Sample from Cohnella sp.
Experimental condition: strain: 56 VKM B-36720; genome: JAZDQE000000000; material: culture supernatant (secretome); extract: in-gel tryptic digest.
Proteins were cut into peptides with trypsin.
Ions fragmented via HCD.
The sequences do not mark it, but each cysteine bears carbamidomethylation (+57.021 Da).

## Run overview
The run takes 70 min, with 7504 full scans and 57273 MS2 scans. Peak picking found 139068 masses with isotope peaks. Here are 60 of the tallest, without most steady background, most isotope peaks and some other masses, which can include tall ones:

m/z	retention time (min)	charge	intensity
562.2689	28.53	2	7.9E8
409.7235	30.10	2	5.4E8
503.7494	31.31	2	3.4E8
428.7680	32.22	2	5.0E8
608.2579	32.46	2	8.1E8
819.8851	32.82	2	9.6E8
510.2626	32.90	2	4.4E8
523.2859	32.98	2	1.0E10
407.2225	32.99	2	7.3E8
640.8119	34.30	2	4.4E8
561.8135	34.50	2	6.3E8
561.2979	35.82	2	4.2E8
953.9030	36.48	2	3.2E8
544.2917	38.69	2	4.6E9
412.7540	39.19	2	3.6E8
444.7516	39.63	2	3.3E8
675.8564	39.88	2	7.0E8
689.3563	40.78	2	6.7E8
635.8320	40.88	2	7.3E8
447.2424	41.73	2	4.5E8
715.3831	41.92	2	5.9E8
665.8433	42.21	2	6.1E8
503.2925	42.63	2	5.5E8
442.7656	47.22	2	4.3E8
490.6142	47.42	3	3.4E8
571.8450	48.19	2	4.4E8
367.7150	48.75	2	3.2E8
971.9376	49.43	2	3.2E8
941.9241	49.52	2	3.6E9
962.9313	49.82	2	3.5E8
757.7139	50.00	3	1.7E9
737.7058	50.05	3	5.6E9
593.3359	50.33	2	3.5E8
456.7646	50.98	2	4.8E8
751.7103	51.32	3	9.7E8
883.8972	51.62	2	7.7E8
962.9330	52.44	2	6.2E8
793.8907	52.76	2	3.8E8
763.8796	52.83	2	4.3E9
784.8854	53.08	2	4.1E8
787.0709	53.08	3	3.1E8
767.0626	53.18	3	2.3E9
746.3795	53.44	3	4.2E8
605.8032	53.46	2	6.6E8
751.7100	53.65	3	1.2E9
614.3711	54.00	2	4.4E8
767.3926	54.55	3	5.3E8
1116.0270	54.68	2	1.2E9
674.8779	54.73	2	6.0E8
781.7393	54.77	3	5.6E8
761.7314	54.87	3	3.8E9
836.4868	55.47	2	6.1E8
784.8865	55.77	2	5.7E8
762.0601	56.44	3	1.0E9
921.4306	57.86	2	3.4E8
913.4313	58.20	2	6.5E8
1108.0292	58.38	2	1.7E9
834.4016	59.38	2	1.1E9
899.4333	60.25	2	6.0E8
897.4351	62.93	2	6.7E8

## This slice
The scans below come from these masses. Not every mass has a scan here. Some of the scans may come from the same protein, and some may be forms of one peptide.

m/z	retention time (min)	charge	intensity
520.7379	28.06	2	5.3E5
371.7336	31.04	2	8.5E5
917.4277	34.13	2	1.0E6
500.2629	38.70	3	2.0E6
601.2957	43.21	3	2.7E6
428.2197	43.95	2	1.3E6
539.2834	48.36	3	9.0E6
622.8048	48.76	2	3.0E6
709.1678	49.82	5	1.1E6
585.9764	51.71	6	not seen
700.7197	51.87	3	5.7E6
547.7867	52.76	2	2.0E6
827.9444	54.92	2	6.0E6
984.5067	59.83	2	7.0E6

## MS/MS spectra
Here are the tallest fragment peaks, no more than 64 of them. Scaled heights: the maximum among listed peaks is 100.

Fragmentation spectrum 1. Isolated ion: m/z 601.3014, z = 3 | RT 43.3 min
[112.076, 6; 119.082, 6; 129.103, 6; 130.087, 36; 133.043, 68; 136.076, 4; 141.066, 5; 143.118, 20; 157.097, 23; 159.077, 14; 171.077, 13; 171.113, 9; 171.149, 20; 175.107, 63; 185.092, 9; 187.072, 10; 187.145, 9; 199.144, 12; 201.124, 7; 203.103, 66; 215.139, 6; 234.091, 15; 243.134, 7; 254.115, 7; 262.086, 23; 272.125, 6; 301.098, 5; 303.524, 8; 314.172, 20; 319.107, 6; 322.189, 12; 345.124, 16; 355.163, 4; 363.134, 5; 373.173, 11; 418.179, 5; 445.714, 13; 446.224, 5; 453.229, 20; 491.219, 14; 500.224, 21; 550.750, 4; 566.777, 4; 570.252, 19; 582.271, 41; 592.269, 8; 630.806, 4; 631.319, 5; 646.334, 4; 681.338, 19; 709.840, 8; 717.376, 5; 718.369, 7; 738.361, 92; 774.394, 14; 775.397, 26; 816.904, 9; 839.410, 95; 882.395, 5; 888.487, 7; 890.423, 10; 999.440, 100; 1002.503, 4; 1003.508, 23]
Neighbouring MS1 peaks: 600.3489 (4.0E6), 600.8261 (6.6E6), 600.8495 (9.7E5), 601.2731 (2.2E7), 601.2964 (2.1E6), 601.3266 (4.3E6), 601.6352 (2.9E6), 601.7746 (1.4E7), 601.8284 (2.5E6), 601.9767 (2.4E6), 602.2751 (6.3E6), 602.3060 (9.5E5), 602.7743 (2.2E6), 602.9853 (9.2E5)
Peaks accounted for: 129.103: y1-18, 130.087: y1-17, 136.076: immonium Y, 159.077: a2, 187.072: b2, 630.806: y12^2+, 646.334: y6, 717.376: y7, 839.410: b8-18
Best match: GELEITDVNNAYAHAGK
Estimated probability: 90%
Source protein: Glucose-1-phosphate thymidylyltransferase (KB449_05420, A0ABT6TCI9, Cohnella hashimotonis)

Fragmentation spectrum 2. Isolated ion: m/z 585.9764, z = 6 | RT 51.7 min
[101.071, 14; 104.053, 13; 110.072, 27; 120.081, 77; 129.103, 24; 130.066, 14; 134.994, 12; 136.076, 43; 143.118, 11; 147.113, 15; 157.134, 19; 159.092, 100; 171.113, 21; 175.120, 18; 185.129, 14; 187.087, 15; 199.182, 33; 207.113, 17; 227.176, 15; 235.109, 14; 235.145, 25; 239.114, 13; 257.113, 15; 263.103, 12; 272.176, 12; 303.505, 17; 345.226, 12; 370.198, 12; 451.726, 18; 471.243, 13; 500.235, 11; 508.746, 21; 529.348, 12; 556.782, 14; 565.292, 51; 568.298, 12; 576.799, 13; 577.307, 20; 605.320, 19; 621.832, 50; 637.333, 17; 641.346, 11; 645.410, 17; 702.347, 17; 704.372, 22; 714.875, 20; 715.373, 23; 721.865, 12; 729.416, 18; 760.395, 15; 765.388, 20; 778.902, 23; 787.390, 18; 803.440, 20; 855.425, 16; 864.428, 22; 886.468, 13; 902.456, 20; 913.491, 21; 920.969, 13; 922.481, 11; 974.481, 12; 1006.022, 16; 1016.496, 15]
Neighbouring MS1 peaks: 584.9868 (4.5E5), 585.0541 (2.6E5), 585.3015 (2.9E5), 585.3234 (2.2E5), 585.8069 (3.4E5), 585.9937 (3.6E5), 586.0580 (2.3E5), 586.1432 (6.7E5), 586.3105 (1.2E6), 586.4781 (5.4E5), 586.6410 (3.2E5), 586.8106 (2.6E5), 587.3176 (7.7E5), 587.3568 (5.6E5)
Peaks accounted for: 101.071: immonium Q, 110.072: immonium H, 120.081: immonium F, 136.076: immonium Y, 143.118: int(LG-28), 159.092: immonium W, 171.113: int(LG), 175.120: y1, 199.182: int(IL-28), 207.113: a2, 227.176: int(IL), 235.109: b2, 239.114: int(TH), 345.226: y3, 451.726: y7^2+, 500.235: y8-17^2+, 508.746: y8^2+, 556.782: y9-17^2+, 565.292: y9^2+, 621.832: y10^2+, 637.333: y5, 714.875: y11^2+, 715.373: y11^2+ 13C, 721.865: b13^2+, 765.388: y6, 778.902: y13^2+, 855.425: b8-18, 864.428: b16^2+, 902.456: y7, 920.969: b17^2+, 974.481: b9, 1006.022: b19^2+, 1016.496: y8
Best match: FSTITHSVTPPHHPTSILGAWIINHQYEAVR at M+1
Estimated probability: 99%
Source protein: Outer spore coat protein CotE (KB449_11565, A0ABT6TFI3, Cohnella hashimotonis)

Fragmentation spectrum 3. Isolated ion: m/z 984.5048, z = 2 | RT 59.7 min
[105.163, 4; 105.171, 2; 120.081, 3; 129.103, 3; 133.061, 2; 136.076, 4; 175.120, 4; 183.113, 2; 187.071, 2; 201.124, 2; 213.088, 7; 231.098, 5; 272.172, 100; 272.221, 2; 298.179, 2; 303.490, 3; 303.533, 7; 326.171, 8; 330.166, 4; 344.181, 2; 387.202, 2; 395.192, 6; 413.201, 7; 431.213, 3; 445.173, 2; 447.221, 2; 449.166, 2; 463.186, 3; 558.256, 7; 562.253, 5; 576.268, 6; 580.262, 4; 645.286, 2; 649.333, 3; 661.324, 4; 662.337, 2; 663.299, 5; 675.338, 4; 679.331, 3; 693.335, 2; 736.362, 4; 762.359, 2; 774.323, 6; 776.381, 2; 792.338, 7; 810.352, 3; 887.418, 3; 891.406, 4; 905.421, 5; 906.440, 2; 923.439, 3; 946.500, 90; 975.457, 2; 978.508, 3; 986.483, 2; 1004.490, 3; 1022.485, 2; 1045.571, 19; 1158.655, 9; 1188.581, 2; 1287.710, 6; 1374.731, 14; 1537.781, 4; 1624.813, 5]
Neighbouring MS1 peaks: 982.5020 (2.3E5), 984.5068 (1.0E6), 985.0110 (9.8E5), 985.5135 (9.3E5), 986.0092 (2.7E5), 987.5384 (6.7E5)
Peaks accounted for: no assignments
Best match: unknown

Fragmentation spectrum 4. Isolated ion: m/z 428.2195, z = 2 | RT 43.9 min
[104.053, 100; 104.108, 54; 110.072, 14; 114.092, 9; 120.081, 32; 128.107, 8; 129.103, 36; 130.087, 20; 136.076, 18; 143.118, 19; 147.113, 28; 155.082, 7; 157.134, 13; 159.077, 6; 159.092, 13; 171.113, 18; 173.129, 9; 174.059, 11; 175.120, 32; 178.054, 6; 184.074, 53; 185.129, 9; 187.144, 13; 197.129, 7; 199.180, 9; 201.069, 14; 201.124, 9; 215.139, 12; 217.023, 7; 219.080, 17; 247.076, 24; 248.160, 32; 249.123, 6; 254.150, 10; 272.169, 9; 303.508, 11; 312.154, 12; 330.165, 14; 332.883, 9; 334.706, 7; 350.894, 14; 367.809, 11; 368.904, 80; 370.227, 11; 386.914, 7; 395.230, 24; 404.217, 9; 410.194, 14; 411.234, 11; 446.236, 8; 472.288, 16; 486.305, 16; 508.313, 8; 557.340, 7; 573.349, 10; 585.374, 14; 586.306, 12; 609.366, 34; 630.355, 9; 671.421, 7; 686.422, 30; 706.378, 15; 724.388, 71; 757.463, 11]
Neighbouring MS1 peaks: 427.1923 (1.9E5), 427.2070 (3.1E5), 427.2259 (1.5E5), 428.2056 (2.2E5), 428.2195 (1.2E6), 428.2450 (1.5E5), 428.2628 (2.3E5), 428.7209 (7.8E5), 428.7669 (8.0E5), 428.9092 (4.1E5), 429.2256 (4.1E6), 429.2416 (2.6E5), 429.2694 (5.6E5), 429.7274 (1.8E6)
Peaks accounted for: 104.053: immonium M, 120.081: immonium F, 129.103: y1-18, 130.087: y1-17, 147.113: y1, 219.080: a2, 247.076: b2, 248.160: y2, 312.154: int(DTL-18), 330.165: int(DTL), 395.230: y3, 508.313: y4, 609.366: y5, 706.378: y6-18, 724.388: y6
Best match: MDTLFTK
Estimated probability: 99%
Source protein: Histidine triad nucleotide-binding protein (KB449_16750, A0ABT6TK50, Cohnella hashimotonis)

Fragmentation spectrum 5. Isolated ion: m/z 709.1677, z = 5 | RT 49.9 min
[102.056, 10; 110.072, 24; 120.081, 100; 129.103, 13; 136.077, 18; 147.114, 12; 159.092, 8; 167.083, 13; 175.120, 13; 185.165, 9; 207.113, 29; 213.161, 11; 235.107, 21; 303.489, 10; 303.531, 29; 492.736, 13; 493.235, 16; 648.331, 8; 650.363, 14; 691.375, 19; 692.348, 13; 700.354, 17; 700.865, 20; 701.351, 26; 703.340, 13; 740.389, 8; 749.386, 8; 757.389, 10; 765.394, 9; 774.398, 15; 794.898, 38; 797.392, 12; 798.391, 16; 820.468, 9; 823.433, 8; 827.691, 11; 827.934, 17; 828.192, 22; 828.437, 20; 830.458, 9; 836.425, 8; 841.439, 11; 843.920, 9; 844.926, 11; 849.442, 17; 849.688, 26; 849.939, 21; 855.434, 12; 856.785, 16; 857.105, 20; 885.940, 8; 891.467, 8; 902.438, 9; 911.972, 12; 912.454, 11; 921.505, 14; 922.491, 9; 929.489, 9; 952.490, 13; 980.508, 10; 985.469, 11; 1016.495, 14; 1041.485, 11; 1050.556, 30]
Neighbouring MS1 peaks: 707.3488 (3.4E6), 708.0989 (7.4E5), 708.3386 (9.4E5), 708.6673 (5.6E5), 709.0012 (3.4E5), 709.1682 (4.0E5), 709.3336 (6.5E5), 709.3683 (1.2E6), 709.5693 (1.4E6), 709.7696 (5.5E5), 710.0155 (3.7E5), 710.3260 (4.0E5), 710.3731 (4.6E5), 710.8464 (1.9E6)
Peaks accounted for: 102.056: immonium E, 110.072: immonium H, 120.081: immonium F, 136.077: immonium Y, 159.092: immonium W, 175.120: y1, 207.113: a2, 235.107: b2, 757.389: y12-18^2+, 765.394: y6, 794.898: y13^2+, 855.434: b8-18, 856.785: y22^3+, 902.438: y7, 911.972: b17-18^2+, 952.490: y25^3+, 1016.495: y8, 1050.556: y18^2+
Best match: FSTITHSVTPPHHPTSILGAW(+31.99)IINHQYEAVR
Estimated probability: 35%
Next best: something unlisted 65%
Source protein: Outer spore coat protein CotE (KB449_11565, A0ABT6TFI3, Cohnella hashimotonis), if the peptide is right

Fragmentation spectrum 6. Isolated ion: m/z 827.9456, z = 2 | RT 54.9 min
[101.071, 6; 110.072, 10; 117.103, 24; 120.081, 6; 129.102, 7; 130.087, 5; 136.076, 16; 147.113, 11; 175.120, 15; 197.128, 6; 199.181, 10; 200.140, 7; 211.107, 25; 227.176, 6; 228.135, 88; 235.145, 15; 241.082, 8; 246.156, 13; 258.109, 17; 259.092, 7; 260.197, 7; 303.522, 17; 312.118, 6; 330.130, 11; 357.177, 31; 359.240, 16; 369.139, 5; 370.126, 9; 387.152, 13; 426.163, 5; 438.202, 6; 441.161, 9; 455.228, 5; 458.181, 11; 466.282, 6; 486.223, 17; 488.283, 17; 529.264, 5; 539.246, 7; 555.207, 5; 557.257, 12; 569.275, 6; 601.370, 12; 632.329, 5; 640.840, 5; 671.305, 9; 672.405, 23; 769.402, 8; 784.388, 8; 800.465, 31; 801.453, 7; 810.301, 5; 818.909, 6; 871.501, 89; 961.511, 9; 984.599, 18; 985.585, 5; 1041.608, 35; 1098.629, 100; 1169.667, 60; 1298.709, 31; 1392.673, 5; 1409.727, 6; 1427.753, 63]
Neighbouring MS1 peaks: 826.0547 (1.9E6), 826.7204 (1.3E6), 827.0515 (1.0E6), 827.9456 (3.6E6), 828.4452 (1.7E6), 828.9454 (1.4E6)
Peaks accounted for: 101.071: immonium Q, 175.120: y1, 200.140: a2, 211.107: b2-17, 228.135: b2, 241.082: int(EE-18), 246.156: y2, 258.109: int(QE), 259.092: int(EE), 312.118: int(EEA-18), 330.130: int(EEA), 357.177: b3, 359.240: y3, 369.139: int(QEE-18), 387.152: int(QEE), 486.223: b4, 488.283: y4, 529.264: a5, 539.246: b5-18, 557.257: b5, 601.370: y5, 671.305: b7, 672.405: y6, 769.402: y15-18^2+, 784.388: b8, 800.465: y7, 871.501: y8, 1041.608: y10, 1098.629: y11, 1169.667: y12, 1298.709: y13, 1409.727: b14, 1427.753: y14
Best match: VQEEAGGIAQALELAR
Estimated probability: 99%
Source protein: Glucose-1-phosphate thymidylyltransferase (KB449_05420, A0ABT6TCI9, Cohnella hashimotonis)

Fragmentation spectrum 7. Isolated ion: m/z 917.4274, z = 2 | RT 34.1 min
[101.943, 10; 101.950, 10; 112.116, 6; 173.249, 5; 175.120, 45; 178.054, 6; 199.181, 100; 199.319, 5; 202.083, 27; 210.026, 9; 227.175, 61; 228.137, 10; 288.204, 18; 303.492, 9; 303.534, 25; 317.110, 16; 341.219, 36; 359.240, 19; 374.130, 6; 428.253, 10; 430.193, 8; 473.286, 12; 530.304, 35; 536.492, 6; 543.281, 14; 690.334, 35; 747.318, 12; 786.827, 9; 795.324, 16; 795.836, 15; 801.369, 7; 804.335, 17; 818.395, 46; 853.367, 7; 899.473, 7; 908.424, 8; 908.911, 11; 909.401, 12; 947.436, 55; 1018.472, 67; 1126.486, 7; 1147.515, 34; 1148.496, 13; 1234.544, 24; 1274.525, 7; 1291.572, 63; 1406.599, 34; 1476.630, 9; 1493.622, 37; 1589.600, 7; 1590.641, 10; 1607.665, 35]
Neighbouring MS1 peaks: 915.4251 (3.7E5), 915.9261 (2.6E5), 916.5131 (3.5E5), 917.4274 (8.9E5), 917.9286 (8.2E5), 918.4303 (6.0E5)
Peaks accounted for: 175.120: y1, 199.181: a2, 202.083: int(NS), 227.175: b2, 288.204: y2, 317.110: int(NSD), 341.219: b3, 359.240: y3, 374.130: int(NSDG), 428.253: b4, 430.193: int(INSD), 473.286: y4, 530.304: y5, 543.281: b5, 690.334: y6, 747.318: y14^2+, 795.324: y15-18^2+, 795.836: y15-17^2+, 801.369: y7-17, 804.335: y15^2+, 818.395: y7, 908.424: p-18^2+, 908.911: p-17^2+, 947.436: y8, 1018.472: y9, 1147.515: y10, 1234.544: y11, 1291.572: y12, 1406.599: y13, 1493.622: y14, 1590.641: y15-17, 1607.665: y15
Best match: IINSDGSEAEQCGNAIR
Estimated probability: 99%
Source protein: Diaminopimelate epimerase (dapF, A0A3D9KIN0, Cohnella phaseoli)

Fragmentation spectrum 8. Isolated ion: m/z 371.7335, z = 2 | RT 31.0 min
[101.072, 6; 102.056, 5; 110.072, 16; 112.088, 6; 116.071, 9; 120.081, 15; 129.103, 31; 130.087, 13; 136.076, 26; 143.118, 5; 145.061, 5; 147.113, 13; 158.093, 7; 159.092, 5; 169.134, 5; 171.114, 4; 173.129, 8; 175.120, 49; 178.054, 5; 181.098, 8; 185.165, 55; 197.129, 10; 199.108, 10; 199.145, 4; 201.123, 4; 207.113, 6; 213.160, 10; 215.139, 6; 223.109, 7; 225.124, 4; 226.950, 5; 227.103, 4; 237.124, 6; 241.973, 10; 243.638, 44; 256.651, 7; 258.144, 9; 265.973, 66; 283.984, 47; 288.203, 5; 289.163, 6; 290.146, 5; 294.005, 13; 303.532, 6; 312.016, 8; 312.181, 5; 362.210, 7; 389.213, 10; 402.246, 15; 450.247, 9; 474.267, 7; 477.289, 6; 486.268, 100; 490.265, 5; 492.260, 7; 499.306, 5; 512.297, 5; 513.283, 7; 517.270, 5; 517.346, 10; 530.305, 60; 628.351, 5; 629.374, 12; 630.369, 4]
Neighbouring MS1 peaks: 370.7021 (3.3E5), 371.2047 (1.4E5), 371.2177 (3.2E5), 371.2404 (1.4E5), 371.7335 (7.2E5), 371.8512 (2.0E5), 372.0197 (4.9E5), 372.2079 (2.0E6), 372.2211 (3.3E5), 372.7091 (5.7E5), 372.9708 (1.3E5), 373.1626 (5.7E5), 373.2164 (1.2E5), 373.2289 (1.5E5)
Peaks accounted for: 112.088: immonium R-17, 158.093: y1-17, 175.120: y1, 185.165: a2, 213.160: b2, 289.163: y2, 402.246: y3, 513.283: y5-17, 530.305: y5, 629.374: y6
Best match: LVGAINR
Estimated probability: 65%
Next best: IVGGQLR 5%; something unlisted 30%
More than one peptide fits the precursor and some of the fragments.
Source protein: Putative transcriptional regulator (DFP98_1061, A0A3D9KC73, Cohnella phaseoli), if the peptide is right

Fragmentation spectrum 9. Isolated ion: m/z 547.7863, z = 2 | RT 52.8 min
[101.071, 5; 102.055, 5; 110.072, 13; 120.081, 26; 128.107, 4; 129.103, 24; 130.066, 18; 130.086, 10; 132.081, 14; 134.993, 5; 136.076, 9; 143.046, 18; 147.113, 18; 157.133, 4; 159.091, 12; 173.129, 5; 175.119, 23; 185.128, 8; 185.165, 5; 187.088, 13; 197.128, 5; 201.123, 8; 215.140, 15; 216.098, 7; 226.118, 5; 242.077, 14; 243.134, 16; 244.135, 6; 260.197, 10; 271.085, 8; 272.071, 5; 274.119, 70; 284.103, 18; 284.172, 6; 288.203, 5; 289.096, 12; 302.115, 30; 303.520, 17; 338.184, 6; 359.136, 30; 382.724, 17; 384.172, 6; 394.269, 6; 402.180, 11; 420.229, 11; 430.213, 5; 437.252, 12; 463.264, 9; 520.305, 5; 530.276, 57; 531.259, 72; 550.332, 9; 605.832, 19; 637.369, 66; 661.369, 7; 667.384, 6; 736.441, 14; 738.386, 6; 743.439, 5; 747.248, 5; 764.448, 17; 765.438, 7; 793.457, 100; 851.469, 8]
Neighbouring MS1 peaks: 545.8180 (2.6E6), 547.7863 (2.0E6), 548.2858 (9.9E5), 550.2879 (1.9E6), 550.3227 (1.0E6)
Peaks accounted for: 136.076: immonium Y, 159.091: immonium W, 173.129: int(SI-28), 175.119: y1, 201.123: int(SI), 274.119: a2, 284.103: b2-18, 302.115: b2, 338.184: y2, 359.136: b3, 420.229: y3-17, 430.213: int(WGVS), 437.252: y3, 550.332: y4, 637.369: y5, 736.441: y6, 793.457: y7
Best match: DWGVSIVYR
Estimated probability: 99%
Source protein: Glucose-1-phosphate thymidylyltransferase (KB449_05420, A0ABT6TCI9, Cohnella hashimotonis)

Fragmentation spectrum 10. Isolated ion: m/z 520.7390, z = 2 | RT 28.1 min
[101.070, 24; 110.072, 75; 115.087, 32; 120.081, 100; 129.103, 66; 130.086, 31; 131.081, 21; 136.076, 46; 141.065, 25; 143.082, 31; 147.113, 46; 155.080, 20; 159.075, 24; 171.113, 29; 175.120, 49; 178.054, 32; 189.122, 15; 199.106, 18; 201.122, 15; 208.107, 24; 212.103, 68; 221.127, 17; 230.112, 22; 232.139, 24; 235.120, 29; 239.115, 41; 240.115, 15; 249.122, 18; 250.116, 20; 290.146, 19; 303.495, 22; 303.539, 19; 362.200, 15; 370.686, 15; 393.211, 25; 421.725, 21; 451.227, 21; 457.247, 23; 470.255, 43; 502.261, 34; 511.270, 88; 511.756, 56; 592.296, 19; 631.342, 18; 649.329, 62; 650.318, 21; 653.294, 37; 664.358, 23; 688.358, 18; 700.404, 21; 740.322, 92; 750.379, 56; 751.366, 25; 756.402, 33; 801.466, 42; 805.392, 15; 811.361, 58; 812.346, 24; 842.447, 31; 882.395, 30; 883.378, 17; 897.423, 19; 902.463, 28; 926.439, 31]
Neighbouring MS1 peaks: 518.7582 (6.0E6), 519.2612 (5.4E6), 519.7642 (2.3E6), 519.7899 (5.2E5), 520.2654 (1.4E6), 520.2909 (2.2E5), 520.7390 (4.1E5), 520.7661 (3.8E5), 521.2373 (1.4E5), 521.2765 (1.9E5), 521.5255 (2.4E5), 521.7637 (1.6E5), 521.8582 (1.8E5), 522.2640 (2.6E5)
Peaks accounted for: 120.081: immonium F, 131.081: a2, 141.065: b2-18, 159.075: b2, 175.120: y1, 212.103: b3-18, 230.112: b3, 451.227: y3, 653.294: y5, 740.322: y6, 811.361: y7, 882.395: y8
Best match: GTAASSDFER
Estimated probability: 99%
Source protein: LCP family protein (KB449_16505, A0ABT6TIM7, Cohnella hashimotonis)

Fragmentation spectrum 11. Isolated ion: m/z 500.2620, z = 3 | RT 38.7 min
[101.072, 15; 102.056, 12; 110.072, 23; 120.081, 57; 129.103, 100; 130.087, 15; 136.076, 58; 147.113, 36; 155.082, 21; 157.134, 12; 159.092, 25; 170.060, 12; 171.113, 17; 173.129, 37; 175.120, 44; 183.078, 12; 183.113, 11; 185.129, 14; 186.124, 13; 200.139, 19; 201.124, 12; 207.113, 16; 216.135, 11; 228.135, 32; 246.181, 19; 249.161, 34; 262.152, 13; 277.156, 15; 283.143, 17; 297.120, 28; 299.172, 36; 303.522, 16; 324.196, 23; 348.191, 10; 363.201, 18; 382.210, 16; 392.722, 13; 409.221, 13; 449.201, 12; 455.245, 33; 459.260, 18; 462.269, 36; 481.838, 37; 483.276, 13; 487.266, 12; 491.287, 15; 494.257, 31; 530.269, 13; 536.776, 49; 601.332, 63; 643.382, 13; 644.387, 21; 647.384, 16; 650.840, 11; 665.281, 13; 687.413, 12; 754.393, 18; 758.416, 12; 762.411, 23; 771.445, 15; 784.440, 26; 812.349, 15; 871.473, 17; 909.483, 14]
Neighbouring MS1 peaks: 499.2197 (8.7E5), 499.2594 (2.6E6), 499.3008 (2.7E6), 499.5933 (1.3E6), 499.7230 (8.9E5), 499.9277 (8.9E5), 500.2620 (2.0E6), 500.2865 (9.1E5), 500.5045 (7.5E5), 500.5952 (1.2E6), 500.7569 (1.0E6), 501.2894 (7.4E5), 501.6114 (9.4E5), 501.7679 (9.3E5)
Peaks accounted for: 101.072: a1, 120.081: immonium F, 136.076: immonium Y, 175.120: y1, 183.078: b2-17, 262.152: y2, 297.120: b3-17, 299.172: int(ANI), 324.196: y6^2+, 363.201: y3, 409.221: b4-18, 455.245: y8^2+, 462.269: y4, 494.257: p-18^3+, 536.776: y9^2+, 647.384: y6, 762.411: y7, 909.483: y8
Best match: QANIYFDGKVTSR
Estimated probability: 99%
Source protein: Pyrimidine/purine nucleoside phosphorylase (ppnP, A0ABT6TK63, Cohnella hashimotonis)

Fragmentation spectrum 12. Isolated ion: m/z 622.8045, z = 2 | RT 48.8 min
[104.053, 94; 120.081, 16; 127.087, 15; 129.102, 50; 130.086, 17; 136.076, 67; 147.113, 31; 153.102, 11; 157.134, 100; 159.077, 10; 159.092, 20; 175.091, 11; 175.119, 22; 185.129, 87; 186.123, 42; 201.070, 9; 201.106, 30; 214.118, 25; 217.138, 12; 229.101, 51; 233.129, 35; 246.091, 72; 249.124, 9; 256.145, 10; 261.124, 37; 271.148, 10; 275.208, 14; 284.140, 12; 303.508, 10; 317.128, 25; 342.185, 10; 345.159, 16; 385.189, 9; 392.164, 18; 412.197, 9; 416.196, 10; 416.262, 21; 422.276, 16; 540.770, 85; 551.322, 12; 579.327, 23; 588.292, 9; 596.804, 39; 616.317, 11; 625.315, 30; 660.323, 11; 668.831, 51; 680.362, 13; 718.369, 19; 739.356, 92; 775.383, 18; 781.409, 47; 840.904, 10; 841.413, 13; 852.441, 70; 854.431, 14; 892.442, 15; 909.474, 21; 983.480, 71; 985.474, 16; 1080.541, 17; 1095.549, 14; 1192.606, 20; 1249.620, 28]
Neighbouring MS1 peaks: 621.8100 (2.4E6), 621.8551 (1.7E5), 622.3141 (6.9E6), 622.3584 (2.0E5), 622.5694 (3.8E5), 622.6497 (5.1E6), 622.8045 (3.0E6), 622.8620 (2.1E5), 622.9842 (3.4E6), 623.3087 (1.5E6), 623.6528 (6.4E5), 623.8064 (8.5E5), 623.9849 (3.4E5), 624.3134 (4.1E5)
Peaks accounted for: 104.053: immonium M, 136.076: immonium Y, 175.119: y1, 233.129: a2, 261.124: b2, 342.185: int(PMI), 392.164: b3, 416.262: y4, 540.770: y9^2+, 579.327: y5, 739.356: y6, 852.441: y7, 983.480: y8, 1080.541: y9
Best match: YPMICYGIAR at M+1
Estimated probability: 99%
Source protein: Glucose-1-phosphate thymidylyltransferase (KB449_05420, A0ABT6TCI9, Cohnella hashimotonis)

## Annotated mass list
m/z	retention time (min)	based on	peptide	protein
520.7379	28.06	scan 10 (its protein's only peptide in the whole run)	GTAASSDFER	LCP family protein (A0ABT6TIM7) (rests on one peptide)
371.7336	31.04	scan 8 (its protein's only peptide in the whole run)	LVGAINR (uncertain)	Putative transcriptional regulator (A0A3D9KC73), if the peptide is right (rests on one peptide)
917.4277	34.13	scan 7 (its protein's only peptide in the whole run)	IINSDGSEAEQCGNAIR	dapF (rests on one peptide)
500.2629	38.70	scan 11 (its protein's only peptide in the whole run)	QANIYFDGKVTSR	ppnP (rests on one peptide)
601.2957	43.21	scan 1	GELEITDVNNAYAHAGK	Glucose-1-phosphate thymidylyltransferase (A0ABT6TCI9)
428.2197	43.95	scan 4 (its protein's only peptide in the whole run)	MDTLFTK	Histidine triad nucleotide-binding protein (A0ABT6TK50) (rests on one peptide)
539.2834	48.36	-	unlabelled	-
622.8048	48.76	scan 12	YPMICYGIAR at M+1	Glucose-1-phosphate thymidylyltransferase (A0ABT6TCI9)
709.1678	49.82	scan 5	FSTITHSVTPPHHPTSILGAW(+31.99)IINHQYEAVR (only a guess)	Outer spore coat protein CotE (A0ABT6TFI3), if the peptide is right
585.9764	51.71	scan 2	FSTITHSVTPPHHPTSILGAWIINHQYEAVR at M+1	Outer spore coat protein CotE (A0ABT6TFI3)
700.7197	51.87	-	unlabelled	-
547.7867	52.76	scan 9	DWGVSIVYR	Glucose-1-phosphate thymidylyltransferase (A0ABT6TCI9)
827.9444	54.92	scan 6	VQEEAGGIAQALELAR	Glucose-1-phosphate thymidylyltransferase (A0ABT6TCI9)
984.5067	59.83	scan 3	unlabelled	-

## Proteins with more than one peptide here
- Scans 1, 6, 9 and 12: 4 peptides of Glucose-1-phosphate thymidylyltransferase (KB449_05420, A0ABT6TCI9, Cohnella hashimotonis). These scans cover residues 31-40, 70-94 and 194-210 of its 241 residues.